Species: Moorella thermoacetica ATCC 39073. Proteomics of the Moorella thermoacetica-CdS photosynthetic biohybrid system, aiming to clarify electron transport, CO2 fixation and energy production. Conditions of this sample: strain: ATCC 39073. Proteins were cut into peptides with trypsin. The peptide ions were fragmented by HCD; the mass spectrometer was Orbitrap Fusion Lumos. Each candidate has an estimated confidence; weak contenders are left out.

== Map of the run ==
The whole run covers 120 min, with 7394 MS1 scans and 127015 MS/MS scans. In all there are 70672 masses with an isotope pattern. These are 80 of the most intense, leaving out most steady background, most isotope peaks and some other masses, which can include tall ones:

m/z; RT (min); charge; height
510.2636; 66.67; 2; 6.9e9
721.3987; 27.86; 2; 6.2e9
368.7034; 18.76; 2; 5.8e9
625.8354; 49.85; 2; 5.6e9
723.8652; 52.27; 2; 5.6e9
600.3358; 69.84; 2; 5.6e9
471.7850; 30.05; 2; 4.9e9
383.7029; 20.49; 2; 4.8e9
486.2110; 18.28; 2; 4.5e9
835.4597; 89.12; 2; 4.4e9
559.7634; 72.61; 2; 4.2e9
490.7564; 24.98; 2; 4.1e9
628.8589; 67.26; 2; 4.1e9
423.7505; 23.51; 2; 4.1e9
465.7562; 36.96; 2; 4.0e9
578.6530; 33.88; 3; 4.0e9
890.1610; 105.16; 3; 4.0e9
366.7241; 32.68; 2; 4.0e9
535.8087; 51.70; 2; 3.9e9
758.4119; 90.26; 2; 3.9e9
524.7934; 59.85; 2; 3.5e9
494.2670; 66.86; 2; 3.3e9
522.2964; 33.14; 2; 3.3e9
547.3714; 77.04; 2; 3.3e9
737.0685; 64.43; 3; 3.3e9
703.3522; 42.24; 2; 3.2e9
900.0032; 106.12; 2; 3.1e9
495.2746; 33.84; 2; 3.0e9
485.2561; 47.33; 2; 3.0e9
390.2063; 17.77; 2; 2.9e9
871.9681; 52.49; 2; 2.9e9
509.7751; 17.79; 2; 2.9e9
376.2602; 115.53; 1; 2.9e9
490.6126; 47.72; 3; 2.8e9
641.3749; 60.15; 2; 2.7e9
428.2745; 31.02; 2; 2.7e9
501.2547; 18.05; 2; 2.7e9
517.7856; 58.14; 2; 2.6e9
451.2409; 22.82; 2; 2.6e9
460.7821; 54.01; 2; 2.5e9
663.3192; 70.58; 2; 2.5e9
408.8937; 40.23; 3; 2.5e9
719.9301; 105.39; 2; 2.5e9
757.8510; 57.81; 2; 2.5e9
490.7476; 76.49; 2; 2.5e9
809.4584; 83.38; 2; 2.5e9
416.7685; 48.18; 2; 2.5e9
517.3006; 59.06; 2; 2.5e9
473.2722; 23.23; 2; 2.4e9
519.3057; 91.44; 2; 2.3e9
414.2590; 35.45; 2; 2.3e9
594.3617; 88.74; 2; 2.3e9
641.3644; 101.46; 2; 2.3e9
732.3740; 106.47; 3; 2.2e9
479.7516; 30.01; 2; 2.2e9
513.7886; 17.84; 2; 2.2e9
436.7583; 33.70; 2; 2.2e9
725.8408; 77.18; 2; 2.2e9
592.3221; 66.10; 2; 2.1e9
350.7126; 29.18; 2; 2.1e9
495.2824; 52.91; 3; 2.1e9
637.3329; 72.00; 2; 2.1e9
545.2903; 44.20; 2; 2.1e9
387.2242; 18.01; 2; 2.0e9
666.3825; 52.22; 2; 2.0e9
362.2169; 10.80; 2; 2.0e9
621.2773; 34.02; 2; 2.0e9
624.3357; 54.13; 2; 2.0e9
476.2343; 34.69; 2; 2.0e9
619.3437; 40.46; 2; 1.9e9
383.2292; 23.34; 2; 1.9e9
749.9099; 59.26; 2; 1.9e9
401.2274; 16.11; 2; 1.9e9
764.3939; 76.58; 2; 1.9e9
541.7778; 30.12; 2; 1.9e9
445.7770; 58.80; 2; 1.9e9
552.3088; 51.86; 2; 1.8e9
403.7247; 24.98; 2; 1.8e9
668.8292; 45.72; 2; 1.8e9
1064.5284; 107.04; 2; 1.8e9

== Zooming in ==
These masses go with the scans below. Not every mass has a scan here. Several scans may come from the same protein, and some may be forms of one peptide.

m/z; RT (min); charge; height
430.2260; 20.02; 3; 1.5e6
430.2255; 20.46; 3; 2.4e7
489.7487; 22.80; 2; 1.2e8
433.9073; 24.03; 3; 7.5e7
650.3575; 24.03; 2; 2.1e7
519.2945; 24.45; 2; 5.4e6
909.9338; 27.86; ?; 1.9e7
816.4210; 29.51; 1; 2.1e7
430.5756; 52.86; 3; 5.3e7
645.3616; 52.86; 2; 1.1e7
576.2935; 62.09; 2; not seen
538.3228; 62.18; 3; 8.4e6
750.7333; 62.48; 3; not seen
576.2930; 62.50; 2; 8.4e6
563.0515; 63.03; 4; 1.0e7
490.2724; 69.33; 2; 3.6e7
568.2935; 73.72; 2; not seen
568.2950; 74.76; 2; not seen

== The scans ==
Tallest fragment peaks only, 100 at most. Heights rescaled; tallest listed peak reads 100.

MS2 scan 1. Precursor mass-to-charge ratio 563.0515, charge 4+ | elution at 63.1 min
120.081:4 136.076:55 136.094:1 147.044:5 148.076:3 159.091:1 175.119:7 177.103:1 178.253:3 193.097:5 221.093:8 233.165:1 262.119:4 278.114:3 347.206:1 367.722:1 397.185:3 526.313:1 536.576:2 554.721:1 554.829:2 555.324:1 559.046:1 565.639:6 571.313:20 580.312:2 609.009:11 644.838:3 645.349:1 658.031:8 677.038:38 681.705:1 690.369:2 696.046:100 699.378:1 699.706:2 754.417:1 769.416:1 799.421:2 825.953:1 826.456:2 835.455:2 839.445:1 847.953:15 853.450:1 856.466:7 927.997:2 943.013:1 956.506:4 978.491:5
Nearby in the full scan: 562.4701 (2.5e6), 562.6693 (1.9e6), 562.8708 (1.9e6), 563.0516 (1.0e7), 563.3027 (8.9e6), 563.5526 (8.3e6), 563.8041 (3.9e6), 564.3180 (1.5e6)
Sequence: YGGFIPGLRPGRPTAEYIER
Confidence in the match: 90%
Protein: Protein translocase subunit SecY (secY, Q2RFR7)
Ion assignments: 175.119 [y1], 580.312 [y4], 978.491 [y8], 644.838 [y11++], 856.466 [y15++], 571.313 [y15+++], 609.009 [y16+++], 658.031 [y17+++], 677.038 [y18+++], 696.046 [y19+++], 221.093 [b2], 278.114 [b3], 799.421 [y14-NH3++], 847.953 [y15-NH3++], 193.097 [a2], 262.119 [int. GGF], 120.081 [immonium F], 136.076 [immonium Y]

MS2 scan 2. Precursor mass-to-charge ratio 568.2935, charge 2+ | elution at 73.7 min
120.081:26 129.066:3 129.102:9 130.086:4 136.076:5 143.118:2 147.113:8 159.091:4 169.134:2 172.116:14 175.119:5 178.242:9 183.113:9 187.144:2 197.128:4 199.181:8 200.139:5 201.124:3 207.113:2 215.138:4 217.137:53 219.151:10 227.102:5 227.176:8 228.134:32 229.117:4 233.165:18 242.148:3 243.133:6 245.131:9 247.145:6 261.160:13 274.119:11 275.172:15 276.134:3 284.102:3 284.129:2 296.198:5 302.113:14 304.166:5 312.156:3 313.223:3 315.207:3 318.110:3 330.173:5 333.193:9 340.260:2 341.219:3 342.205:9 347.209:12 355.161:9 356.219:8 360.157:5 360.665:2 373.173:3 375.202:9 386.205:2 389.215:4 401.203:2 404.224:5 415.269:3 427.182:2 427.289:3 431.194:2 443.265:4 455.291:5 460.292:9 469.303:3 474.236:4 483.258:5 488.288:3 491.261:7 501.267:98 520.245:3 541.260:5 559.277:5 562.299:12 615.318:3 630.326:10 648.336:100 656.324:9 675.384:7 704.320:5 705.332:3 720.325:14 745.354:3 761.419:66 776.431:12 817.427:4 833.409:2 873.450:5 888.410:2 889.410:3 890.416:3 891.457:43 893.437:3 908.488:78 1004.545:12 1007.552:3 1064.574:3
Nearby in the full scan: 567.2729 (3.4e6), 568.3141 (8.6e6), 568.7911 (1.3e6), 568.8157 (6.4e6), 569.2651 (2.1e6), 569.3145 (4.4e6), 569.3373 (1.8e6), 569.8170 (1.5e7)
Sequence: MLDTLASAWK
Confidence in the match: 99%
Protein: Protein translocase subunit SecY (secY, Q2RFR7)
Ion assignments: 147.113 [y1], 333.193 [y2], 491.261 [y4], 562.299 [y5], 675.384 [y6], 776.431 [y7], 891.457 [y8], 1004.545 [y9], 245.131 [b2], 360.157 [b3], 129.102 [y1-H2O], 130.086 [y1-NH3], 474.236 [y4-NH3], 873.450 [y8-H2O], 217.137 [a2], 159.091 [immonium W]
Another precursor seems to contribute: AGVFLFPEGAK, charge 2, m/z 568.31; its peaks: 129.066 [b2], 228.134 [b3], 275.172 [y3], 375.202 [b4], 488.288 [b5], 501.267 [y5], 648.336 [y6], 761.419 [y7], 908.488 [y8], 1007.552 [y9], 1064.574 [y10]

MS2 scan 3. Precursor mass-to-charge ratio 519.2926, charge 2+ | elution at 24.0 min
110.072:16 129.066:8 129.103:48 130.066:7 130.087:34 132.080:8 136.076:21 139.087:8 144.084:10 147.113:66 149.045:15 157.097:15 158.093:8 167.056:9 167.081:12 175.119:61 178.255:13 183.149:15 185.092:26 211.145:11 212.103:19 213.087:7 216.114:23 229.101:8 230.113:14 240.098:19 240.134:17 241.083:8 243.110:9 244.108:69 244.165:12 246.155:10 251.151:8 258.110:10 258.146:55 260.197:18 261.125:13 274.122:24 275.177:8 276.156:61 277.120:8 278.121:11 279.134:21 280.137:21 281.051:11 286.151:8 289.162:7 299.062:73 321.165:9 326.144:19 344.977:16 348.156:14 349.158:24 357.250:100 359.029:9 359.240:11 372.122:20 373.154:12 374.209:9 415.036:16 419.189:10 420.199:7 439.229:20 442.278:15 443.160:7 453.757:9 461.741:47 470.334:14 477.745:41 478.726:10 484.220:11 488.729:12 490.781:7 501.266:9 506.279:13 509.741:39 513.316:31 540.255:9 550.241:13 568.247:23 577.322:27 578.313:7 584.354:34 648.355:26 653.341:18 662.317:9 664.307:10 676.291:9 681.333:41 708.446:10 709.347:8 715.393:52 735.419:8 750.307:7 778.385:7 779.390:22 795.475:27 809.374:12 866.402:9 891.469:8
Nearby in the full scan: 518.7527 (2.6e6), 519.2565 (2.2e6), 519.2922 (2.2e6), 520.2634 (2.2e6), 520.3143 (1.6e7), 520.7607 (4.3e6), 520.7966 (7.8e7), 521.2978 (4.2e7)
Sequence: GGQSTHIPLK
Confidence in the match: 99%
Protein: Protein translocase subunit SecY (secY, Q2RFR7)
Ion assignments: 147.113 [y1], 260.197 [y2], 357.250 [y3], 470.334 [y4], 708.446 [y6], 795.475 [y7], 490.781 [y9++], 243.110 [b3], 568.247 [b6], 681.333 [b7], 778.385 [b8], 891.469 [b9], 129.103 [y1-H2O], 130.087 [y1-NH3], 453.757 [y8-NH3++], 550.241 [b6-H2O], 664.307 [b7-NH3], 540.255 [a6], 653.341 [a7], 326.144 [int. STH], 439.229 [int. STHI], 110.072 [immonium H]

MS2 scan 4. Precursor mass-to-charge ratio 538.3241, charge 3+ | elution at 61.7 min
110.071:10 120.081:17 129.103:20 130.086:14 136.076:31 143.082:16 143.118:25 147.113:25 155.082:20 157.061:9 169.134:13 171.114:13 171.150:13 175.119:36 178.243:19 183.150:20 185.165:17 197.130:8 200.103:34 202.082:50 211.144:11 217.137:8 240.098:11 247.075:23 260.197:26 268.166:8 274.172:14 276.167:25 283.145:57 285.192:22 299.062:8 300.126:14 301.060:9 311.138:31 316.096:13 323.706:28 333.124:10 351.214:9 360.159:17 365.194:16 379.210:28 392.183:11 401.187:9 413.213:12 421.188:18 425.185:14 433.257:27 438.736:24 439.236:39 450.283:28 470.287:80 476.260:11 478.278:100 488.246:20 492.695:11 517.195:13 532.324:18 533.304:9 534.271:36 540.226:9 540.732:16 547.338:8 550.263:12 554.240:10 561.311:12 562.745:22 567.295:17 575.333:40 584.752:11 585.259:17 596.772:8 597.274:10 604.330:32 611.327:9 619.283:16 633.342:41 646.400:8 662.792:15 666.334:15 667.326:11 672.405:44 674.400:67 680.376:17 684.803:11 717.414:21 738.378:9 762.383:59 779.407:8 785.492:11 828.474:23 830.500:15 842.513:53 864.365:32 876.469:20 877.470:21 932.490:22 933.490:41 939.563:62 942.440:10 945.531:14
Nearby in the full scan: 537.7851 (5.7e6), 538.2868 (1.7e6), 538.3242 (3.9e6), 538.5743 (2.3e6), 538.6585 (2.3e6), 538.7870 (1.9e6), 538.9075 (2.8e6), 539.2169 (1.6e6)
Sequence: LGAHVPVPGINNAILK
Confidence in the match: 99%
Protein: Protein translocase subunit SecY (secY, Q2RFR7)
Ion assignments: 147.113 [y1], 260.197 [y2], 672.405 [y6], 785.492 [y7], 842.513 [y8], 939.563 [y9], 470.287 [y9++], 171.114 [b2], 379.210 [b4], 478.278 [b5], 575.333 [b6], 674.400 [b7], 828.474 [b9], 129.103 [y1-H2O], 130.086 [y1-NH3], 143.118 [a2], 351.214 [a4], 450.283 [a5], 547.338 [a6], 532.324 [prec-H2O+++], 268.166 [int. PGI], 365.194 [int. GAHV], 413.213 [int. INNA], 433.257 [int. HVPV], 110.071 [immonium H]
Another precursor seems to contribute: AAGLEVIMDR, charge 2, m/z 537.78; its peaks: 143.082 [b2], 175.119 [y1], 200.103 [b3], 421.188 [y3], 534.271 [y4], 633.342 [y5], 762.383 [y6], 932.490 [y8]

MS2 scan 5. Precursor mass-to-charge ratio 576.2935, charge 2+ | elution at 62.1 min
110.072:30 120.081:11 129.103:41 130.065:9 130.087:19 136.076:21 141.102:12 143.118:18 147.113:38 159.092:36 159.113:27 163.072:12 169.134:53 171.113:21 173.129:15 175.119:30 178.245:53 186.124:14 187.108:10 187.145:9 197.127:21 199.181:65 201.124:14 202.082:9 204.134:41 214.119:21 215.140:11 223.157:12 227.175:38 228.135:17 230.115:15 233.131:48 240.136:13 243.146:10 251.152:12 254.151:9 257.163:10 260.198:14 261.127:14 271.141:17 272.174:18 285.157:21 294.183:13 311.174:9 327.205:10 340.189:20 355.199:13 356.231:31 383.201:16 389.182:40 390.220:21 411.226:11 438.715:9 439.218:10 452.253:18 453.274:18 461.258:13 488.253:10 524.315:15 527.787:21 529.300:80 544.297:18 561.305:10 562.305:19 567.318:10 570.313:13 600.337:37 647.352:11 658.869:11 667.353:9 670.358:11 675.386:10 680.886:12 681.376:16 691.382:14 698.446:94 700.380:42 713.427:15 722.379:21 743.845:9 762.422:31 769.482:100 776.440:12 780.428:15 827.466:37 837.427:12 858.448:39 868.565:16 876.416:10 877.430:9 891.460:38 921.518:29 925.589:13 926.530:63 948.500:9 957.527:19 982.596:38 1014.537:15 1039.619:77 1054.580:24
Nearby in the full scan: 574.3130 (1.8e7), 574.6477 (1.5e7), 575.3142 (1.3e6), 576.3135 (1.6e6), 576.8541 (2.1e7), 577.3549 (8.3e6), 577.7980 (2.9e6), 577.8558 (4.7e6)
Compared with scan 2, the neutral mass is about 16.00 Da heavier. The peaks in common include scan 2's y1, y5, y6, y7 and y8. Shifted by that mass: scan 2's b2 to 261.127.
Sequence: M[Oxidation]LDTLASAWK
Confidence in the match: 90%
Protein: Protein translocase subunit SecY (secY, Q2RFR7)
Ion assignments: 147.113 [y1], 562.305 [y5], 675.386 [y6], 776.440 [y7], 891.460 [y8], 261.127 [b2], 129.103 [y1-H2O], 130.087 [y1-NH3], 544.297 [y5-H2O], 197.127 [b2-CH4SO], 233.131 [a2], 159.092 [immonium W]
Another precursor seems to contribute: IIVNLAPGDIK, charge 2, m/z 576.85; its peaks: 227.175 [b2], 260.198 [y2], 529.300 [y5], 600.337 [y6], 713.427 [y7], 827.466 [y8], 926.530 [y9], 1039.619 [y10]

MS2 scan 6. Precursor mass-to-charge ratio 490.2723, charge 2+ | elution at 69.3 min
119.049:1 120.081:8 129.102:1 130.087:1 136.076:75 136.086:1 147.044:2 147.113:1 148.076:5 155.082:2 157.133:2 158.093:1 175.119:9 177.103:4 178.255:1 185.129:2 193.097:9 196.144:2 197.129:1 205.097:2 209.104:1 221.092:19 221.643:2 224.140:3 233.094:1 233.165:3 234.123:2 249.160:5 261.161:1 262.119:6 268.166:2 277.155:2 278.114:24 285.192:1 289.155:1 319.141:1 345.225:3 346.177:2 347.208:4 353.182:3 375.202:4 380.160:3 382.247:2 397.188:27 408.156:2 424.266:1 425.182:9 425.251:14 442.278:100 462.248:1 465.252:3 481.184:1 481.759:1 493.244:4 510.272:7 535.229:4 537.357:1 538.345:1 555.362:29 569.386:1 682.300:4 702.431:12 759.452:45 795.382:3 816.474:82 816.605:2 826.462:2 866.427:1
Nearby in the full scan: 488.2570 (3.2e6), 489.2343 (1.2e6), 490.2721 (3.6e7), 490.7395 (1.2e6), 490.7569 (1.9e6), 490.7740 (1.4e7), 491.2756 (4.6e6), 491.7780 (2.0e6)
Compared with scan 1, the neutral mass is about 1269.65 Da lighter. Shared peaks include scan 1's b2, b3 and y1. Moved by the same mass, divided by the ion's charge: that scan's y15++ to 221.643 (y4++ here).
Sequence: YGGFIPGLR
Confidence in the match: 99%
Protein: Protein translocase subunit SecY (secY, Q2RFR7)
Ion assignments: 175.119 [y1], 345.225 [y3], 442.278 [y4], 221.643 [y4++], 555.362 [y5], 702.431 [y6], 759.452 [y7], 816.474 [y8], 221.092 [b2], 278.114 [b3], 425.182 [b4], 158.093 [y1-NH3], 424.266 [y4-H2O], 425.251 [y4-NH3], 193.097 [a2], 397.188 [a4], 481.759 [prec-NH3++], 155.082 [int. PG], 177.103 [int. GF-CO], 205.097 [int. GF], 233.165 [int. FI-CO], 261.161 [int. FI], 262.119 [int. GGF], 268.166 [int. IPG], 375.202 [int. GGFI], 120.081 [immonium F], 136.076 [immonium Y]

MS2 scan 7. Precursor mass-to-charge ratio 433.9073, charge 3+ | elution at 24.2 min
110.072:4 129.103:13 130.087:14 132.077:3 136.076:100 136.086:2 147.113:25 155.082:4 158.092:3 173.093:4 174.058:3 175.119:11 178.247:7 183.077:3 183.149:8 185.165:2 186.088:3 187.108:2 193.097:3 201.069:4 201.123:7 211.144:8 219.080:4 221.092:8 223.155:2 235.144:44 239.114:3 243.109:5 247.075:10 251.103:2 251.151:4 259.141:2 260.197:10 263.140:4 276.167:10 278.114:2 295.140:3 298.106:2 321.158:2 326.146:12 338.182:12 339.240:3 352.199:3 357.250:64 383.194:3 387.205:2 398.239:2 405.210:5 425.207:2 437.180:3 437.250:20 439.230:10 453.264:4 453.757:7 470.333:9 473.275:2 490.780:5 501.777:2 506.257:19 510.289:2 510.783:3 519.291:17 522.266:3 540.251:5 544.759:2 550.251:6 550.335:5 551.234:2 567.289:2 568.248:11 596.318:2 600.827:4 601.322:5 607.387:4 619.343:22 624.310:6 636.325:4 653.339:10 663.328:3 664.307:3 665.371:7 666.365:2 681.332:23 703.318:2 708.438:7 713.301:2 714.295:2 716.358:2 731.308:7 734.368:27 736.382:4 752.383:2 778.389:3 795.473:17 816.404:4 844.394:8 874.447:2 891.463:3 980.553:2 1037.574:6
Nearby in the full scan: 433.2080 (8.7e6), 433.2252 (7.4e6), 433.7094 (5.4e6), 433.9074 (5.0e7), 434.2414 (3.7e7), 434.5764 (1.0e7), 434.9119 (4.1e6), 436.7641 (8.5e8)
Compared with scan 3, the neutral mass is about 262.13 Da heavier. Recurring here: scan 3's y1, y2, y3, y4, y6, y7 and y9++.
Sequence: VYGGQSTHIPLK
Confidence in the match: 99%
Protein: Protein translocase subunit SecY (secY, Q2RFR7)
Ion assignments: 147.113 [y1], 260.197 [y2], 357.250 [y3], 470.333 [y4], 607.387 [y5], 708.438 [y6], 795.473 [y7], 398.239 [y7++], 980.553 [y9], 490.780 [y9++], 1037.574 [y10], 519.291 [y10++], 600.827 [y11++], 263.140 [b2], 129.103 [y1-H2O], 130.087 [y1-NH3], 339.240 [y3-H2O], 453.264 [y8-H2O++], 453.757 [y8-NH3++], 510.289 [y10-H2O++], 235.144 [a2], 158.092 [int. GQ-CO], 183.149 [int. IP-CO], 186.088 [int. GQ], 193.097 [int. YG-CO], 211.144 [int. IP], 221.092 [int. YG], 223.155 [int. HI-CO], 239.114 [int. TH], 243.109 [int. GGQ], 251.151 [int. HI], 278.114 [int. YGG], 326.146 [int. STH], 352.199 [int. THI], 439.230 [int. STHI], 110.072 [immonium H], 136.076 [immonium Y]
Another precursor seems to contribute: MDLTETR, charge 2, m/z 433.21; its peaks: 175.119 [y1], 247.075 [b2], 276.167 [y2], 405.210 [y3], 506.257 [y4], 619.343 [y5], 734.368 [y6]

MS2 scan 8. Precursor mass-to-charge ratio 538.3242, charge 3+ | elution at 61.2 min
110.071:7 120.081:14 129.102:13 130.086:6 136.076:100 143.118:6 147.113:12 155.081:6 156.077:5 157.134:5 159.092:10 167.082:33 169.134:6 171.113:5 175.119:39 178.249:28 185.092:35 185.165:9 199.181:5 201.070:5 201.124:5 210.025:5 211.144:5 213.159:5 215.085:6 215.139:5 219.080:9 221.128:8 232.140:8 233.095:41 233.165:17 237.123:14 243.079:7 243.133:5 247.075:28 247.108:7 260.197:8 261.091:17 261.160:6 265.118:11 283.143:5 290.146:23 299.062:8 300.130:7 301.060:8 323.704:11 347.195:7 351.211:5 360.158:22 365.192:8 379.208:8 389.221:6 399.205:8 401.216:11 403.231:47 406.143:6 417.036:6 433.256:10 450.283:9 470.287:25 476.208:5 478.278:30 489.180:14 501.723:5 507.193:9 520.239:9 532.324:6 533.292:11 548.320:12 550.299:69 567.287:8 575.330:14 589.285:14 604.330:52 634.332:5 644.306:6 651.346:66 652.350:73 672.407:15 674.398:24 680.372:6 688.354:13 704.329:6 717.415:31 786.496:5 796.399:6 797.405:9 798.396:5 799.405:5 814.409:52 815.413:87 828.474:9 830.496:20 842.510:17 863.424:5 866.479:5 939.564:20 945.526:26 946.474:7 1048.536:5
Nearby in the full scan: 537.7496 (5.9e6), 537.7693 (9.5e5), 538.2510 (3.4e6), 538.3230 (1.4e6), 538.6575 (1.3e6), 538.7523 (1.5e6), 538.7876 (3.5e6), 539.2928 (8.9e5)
The same precursor as scan 4. Recurring here: that scan's b7, b9, y1, y2, y6, y8, y9 and y9++.
Sequence: LGAHVPVPGINNAILK
Confidence in the match: 90%
Protein: Protein translocase subunit SecY (secY, Q2RFR7)
Ion assignments: 147.113 [y1], 260.197 [y2], 672.407 [y6], 842.510 [y8], 939.564 [y9], 470.287 [y9++], 171.113 [b2], 379.208 [b4], 478.278 [b5], 575.330 [b6], 674.398 [b7], 828.474 [b9], 129.102 [y1-H2O], 130.086 [y1-NH3], 143.118 [a2], 450.283 [a5], 532.324 [prec-H2O+++], 110.071 [immonium H]
Another precursor seems to contribute: MDLIASVAEK, charge 2, m/z 538.79; its peaks: 247.075 [b2], 347.195 [y3], 360.158 [b3], 533.292 [y5], 604.330 [y6], 717.415 [y7], 830.496 [y8], 945.526 [y9]

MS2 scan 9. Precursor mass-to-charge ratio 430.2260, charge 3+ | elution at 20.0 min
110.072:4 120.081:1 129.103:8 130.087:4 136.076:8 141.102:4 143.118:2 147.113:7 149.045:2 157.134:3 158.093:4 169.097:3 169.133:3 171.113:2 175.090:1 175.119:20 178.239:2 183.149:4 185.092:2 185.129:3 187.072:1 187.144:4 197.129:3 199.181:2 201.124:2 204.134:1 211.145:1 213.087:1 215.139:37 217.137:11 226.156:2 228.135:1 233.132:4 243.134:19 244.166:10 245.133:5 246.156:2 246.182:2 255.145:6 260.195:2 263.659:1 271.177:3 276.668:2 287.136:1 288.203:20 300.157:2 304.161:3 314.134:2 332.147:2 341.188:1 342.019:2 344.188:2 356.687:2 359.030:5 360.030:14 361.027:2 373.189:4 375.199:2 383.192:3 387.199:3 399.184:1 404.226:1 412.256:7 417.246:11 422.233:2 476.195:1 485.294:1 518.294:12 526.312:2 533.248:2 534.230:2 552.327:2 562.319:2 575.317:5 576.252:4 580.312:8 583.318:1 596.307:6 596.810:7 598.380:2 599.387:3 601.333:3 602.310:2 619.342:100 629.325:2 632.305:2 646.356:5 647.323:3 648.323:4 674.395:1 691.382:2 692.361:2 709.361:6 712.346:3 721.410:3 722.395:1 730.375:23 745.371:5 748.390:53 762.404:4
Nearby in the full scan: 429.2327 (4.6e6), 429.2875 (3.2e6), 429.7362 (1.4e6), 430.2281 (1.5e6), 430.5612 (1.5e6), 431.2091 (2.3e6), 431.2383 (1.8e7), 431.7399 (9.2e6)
Sequence: PGRPTAEYIER
Confidence in the match: 85%
Runners-up: something unlisted (confidence 15%)
Protein: Protein translocase subunit SecY (secY, Q2RFR7)
Ion assignments: 175.119 [y1], 304.161 [y2], 417.246 [y3], 596.307 [y10++], 255.145 [b5++], 580.312 [b6], 709.361 [b7], 158.093 [y1-NH3], 287.136 [y2-NH3], 552.327 [a6], 136.076 [immonium Y], 596.810 [y10++ M+1]

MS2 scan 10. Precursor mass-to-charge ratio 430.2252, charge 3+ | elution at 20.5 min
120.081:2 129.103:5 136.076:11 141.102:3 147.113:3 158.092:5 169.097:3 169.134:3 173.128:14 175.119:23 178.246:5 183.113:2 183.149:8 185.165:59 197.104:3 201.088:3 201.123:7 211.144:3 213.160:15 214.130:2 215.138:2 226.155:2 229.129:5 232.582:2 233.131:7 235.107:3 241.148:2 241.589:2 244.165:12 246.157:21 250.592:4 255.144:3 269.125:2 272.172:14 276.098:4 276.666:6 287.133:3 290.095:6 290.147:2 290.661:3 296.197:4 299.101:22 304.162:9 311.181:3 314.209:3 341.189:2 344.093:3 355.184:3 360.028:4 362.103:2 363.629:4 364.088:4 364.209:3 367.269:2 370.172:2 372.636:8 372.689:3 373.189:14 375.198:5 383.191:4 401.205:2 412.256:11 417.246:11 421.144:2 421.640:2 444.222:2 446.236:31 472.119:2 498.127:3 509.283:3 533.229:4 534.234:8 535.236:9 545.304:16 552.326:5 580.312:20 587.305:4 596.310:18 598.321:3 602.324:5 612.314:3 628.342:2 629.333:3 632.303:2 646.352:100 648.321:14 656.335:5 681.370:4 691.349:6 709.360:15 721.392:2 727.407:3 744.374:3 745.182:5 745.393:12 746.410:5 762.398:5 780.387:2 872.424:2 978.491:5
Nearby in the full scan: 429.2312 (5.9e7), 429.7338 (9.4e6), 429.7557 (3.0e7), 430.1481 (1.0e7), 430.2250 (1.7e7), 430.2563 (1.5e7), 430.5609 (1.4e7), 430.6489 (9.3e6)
The same precursor as scan 9 and at about the same time. Recurring here: scan 9's b5++, b6, b7, y1, y2, y3 and y10++.
Sequence: PGRPTAEYIER
Confidence in the match: 99%
Protein: Protein translocase subunit SecY (secY, Q2RFR7)
Ion assignments: 175.119 [y1], 304.162 [y2], 417.246 [y3], 780.387 [y6], 978.491 [y8], 596.310 [y10++], 311.181 [b3], 509.283 [b5], 255.144 [b5++], 580.312 [b6], 290.661 [b6++], 709.360 [b7], 355.184 [b7++], 872.424 [b8], 158.092 [y1-NH3], 287.133 [y2-NH3], 587.305 [y10-H2O++], 691.349 [b7-H2O], 552.326 [a6], 681.370 [a7], 136.076 [immonium Y]

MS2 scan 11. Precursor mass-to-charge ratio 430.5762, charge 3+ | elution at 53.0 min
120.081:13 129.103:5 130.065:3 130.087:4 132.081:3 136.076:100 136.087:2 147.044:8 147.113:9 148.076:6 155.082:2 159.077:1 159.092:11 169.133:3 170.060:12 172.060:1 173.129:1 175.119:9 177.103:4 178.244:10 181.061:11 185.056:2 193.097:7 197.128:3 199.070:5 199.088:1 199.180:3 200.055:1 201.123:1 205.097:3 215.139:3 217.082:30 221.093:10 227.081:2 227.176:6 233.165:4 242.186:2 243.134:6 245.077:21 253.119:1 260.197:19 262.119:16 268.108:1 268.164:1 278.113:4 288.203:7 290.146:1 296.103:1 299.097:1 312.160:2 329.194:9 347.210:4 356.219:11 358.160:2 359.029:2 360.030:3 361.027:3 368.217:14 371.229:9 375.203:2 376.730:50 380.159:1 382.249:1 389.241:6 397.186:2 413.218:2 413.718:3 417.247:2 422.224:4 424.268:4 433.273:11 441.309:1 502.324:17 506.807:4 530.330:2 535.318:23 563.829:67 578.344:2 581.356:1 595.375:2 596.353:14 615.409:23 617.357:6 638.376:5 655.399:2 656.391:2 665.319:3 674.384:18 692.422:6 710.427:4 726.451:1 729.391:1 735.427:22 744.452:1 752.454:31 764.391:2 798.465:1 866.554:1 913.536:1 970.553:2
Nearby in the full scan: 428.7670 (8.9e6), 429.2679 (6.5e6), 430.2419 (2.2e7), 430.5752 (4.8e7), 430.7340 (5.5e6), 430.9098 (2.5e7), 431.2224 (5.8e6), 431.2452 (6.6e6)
Compared with scan 6, this peptide measures about 310.18 Da heavier. Shared peaks include that scan's b2, b3 and y1. Shifted by that mass, divided by the ion's charge: scan 6's y3 to 655.399 (y6 here), y4 to 752.454 (y7 here), y4++ to 376.730 (y7++ here).
Sequence: YGGFIPGLRPGR
Confidence in the match: 99%
Protein: Protein translocase subunit SecY (secY, Q2RFR7)
Ion assignments: 175.119 [y1], 329.194 [y3], 655.399 [y6], 752.454 [y7], 376.730 [y7++], 433.273 [y8++], 506.807 [y9++], 535.318 [y10++], 563.829 [y11++], 221.093 [b2], 278.113 [b3], 581.356 [y5-NH3], 638.376 [y6-NH3], 735.427 [y7-NH3], 368.217 [y7-NH3++], 193.097 [a2], 155.082 [int. PG], 177.103 [int. GF-CO], 205.097 [int. GF], 262.119 [int. GGF], 268.164 [int. IPG], 375.203 [int. GGFI], 424.268 [int. PGLR], 578.344 [int. PGLRPG], 120.081 [immonium F], 136.076 [immonium Y]

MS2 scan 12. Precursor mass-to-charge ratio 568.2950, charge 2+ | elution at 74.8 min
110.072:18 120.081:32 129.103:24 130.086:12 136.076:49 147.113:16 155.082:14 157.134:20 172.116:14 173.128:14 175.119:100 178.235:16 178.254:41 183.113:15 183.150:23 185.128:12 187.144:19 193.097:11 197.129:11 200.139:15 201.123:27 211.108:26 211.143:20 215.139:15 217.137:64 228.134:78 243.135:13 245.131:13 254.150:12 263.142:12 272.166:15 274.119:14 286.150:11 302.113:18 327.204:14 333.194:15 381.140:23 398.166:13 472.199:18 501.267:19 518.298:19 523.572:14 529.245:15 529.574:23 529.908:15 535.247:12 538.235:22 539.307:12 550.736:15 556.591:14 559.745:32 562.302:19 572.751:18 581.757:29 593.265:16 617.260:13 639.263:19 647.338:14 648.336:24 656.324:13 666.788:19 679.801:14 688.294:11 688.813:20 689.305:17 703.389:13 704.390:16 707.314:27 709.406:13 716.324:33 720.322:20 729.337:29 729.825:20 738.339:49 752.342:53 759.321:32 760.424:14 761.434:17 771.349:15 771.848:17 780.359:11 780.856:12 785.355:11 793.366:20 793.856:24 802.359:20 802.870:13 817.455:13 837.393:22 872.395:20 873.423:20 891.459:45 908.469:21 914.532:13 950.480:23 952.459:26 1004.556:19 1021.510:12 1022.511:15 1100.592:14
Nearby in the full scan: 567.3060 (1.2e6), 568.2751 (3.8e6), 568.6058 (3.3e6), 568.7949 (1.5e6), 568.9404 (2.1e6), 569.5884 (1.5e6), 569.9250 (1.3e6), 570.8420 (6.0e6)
Same precursor as scan 2. Recurring here: scan 2's b2, y1, y2, y5, y8 and y9.
Sequence: MLDTLASAWK
Confidence in the match: 90%
Protein: Protein translocase subunit SecY (secY, Q2RFR7)
Ion assignments: 147.113 [y1], 333.194 [y2], 562.302 [y5], 891.459 [y8], 1004.556 [y9], 245.131 [b2], 129.103 [y1-H2O], 130.086 [y1-NH3], 217.137 [a2]

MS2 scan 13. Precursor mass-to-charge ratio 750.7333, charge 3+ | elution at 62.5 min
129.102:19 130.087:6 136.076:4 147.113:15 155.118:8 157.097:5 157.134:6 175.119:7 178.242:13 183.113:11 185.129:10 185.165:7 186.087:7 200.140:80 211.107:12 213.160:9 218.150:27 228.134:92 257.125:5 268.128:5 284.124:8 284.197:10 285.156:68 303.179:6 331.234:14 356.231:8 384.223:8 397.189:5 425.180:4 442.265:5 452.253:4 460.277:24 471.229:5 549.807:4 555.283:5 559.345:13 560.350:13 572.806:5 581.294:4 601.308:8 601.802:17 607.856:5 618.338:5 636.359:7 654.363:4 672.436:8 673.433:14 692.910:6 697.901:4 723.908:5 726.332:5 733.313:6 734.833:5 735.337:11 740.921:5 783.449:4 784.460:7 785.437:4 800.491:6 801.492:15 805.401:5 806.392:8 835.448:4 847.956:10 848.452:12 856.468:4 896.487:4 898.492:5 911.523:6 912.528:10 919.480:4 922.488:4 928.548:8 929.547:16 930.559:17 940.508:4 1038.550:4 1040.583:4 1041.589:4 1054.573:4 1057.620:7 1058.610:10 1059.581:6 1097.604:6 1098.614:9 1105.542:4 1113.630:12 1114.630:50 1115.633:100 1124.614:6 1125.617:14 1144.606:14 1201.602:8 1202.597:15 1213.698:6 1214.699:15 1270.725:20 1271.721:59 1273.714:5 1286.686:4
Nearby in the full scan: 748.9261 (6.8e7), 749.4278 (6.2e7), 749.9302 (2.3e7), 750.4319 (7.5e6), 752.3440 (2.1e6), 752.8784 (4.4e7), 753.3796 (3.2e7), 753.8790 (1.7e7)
Sequence: no confident match

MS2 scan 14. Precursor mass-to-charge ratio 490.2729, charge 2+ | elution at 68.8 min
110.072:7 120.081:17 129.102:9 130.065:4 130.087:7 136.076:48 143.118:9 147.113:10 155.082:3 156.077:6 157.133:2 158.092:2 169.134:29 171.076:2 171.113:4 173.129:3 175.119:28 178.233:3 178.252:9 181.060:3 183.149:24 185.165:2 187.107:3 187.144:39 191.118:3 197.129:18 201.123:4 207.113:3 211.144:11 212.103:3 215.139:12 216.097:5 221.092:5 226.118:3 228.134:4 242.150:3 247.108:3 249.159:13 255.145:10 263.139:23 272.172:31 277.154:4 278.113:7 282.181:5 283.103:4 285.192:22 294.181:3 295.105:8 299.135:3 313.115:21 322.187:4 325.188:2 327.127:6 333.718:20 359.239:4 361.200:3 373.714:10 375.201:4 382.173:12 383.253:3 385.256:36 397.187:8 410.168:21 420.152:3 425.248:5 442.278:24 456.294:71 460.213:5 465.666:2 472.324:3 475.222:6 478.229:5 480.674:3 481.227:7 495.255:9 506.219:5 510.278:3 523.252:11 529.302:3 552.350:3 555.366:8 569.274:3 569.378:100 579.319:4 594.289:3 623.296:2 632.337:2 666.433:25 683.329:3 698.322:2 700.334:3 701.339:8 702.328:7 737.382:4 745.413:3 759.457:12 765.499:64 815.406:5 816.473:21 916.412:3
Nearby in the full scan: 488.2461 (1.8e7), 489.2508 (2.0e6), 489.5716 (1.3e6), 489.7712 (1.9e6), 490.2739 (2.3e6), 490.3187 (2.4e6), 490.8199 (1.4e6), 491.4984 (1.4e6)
Same precursor as scan 6. Recurring here: scan 6's b2, b3, y1, y4, y5, y7 and y8.
Sequence: YGGFIPGLR
Confidence in the match: 80%
Runners-up: something unlisted (confidence 20%)
Protein: Protein translocase subunit SecY (secY, Q2RFR7), if the peptide is right
Ion assignments: 175.119 [y1], 442.278 [y4], 555.366 [y5], 759.457 [y7], 816.473 [y8], 221.092 [b2], 278.113 [b3], 158.092 [y1-NH3], 425.248 [y4-NH3], 120.081 [immonium F], 136.076 [immonium Y]

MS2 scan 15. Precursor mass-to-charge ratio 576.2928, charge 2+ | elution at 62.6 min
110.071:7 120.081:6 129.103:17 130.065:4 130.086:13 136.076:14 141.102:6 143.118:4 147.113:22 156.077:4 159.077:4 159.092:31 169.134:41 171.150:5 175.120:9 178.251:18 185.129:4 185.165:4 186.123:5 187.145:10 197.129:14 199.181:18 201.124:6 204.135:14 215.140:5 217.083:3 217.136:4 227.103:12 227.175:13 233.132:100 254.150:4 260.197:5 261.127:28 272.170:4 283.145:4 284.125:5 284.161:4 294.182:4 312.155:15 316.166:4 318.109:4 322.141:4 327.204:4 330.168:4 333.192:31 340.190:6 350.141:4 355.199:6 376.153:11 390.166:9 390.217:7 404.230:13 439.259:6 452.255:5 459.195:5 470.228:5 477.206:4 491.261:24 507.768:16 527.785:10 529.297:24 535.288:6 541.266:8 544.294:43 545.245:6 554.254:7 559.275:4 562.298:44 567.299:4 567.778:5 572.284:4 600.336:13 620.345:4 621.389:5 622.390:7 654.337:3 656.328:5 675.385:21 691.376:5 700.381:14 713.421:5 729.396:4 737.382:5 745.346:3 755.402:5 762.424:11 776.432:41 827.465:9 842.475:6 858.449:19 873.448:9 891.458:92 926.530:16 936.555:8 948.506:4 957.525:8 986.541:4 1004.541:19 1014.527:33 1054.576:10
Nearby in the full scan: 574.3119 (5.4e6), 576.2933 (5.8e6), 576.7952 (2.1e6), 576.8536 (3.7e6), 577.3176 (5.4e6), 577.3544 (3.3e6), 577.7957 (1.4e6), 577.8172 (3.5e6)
Same precursor as scan 5 and at about the same time. Recurring here: scan 5's b2, y1, y5, y6, y7 and y8.
Sequence: M[Oxidation]LDTLASAWK
Confidence in the match: 99%
Protein: Protein translocase subunit SecY (secY, Q2RFR7)
Ion assignments: 147.113 [y1], 333.192 [y2], 404.230 [y3], 491.261 [y4], 562.298 [y5], 675.385 [y6], 776.432 [y7], 891.458 [y8], 1004.541 [y9], 261.127 [b2], 376.153 [b3], 477.206 [b4], 129.103 [y1-H2O], 130.086 [y1-NH3], 316.166 [y2-NH3], 544.294 [y5-H2O], 873.448 [y8-H2O], 986.541 [y9-H2O], 197.129 [b2-CH4SO], 312.155 [b3-CH4SO], 459.195 [b4-H2O], 233.132 [a2], 567.778 [prec-NH3++], 159.077 [int. AS], 185.129 [int. LA], 187.145 [int. TL-CO], 215.140 [int. TL], 217.083 [int. DT], 330.168 [int. LDT], 159.092 [immonium W]
Another precursor seems to contribute: IIVNLAPGDIK, charge 2, m/z 576.85; its peaks: 227.175 [b2], 260.197 [y2], 529.297 [y5], 600.336 [y6], 713.421 [y7], 827.465 [y8], 926.530 [y9]

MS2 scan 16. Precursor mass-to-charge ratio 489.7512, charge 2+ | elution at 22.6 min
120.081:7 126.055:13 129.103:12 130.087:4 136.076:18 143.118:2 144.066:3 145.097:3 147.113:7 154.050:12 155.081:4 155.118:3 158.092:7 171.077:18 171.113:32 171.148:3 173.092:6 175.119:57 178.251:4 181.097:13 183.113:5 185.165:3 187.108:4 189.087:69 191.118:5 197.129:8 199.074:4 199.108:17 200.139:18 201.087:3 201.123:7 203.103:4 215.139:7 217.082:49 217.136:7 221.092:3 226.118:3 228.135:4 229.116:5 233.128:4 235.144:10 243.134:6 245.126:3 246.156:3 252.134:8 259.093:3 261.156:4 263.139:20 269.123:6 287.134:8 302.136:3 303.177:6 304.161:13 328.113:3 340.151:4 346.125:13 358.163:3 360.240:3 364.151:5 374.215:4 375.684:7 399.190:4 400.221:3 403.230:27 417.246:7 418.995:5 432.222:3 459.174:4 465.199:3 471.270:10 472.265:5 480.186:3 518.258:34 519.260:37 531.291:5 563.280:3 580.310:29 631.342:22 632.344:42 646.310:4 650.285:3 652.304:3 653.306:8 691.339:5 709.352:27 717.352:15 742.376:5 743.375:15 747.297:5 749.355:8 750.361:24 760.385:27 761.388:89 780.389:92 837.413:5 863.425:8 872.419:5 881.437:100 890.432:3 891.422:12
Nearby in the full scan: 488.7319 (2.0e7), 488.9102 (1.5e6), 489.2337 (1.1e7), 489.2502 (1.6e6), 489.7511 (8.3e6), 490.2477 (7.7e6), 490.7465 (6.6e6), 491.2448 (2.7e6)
Against scan 10, this peptide measures about 310.17 Da lighter. Shared peaks include scan 10's y1, y2, y3 and y6. Moved by the same mass: that scan's b7 to 399.190 (b4 here).
Sequence: PTAEYIER
Confidence in the match: 99%
Protein: Protein translocase subunit SecY (secY, Q2RFR7)
Ion assignments: 175.119 [y1], 304.161 [y2], 417.246 [y3], 580.310 [y4], 709.352 [y5], 780.389 [y6], 881.437 [y7], 199.108 [b2], 399.190 [b4], 158.092 [y1-NH3], 287.134 [y2-NH3], 400.221 [y3-NH3], 563.280 [y4-NH3], 691.339 [y5-H2O], 863.425 [y7-H2O], 181.097 [b2-H2O], 252.134 [b3-H2O], 171.113 [a2], 302.136 [int. TAE], 364.151 [int. AEY], 465.199 [int. TAEY], 136.076 [immonium Y]

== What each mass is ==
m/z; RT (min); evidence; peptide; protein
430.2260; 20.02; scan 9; PGRPTAEYIER; secY
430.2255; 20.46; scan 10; PGRPTAEYIER; secY
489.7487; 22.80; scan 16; PTAEYIER; secY
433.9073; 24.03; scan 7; VYGGQSTHIPLK; secY
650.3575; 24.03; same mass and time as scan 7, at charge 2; VYGGQSTHIPLK; secY
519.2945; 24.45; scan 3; GGQSTHIPLK; secY
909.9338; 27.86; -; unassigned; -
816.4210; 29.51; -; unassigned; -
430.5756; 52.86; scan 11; YGGFIPGLRPGR; secY
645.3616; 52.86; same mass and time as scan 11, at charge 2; YGGFIPGLRPGR; secY
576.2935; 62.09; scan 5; M[Oxidation]LDTLASAWK; secY
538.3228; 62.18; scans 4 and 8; LGAHVPVPGINNAILK; secY
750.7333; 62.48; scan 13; unassigned; -
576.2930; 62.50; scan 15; M[Oxidation]LDTLASAWK; secY
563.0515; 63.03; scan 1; YGGFIPGLRPGRPTAEYIER; secY
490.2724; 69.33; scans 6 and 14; YGGFIPGLR; secY
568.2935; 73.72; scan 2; MLDTLASAWK; secY
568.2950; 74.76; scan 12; MLDTLASAWK; secY

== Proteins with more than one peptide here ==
- Scans 1, 2, 3, 4, 5, 6, 7, 8, 9, 10, 11, 12, 15 and 16: 9 peptides of Protein translocase subunit SecY (secY, Q2RFR7). These scans cover residues 1-10, 30-45, 246-257 and 335-354 of its 420 residues. Scan 14 may belong here too.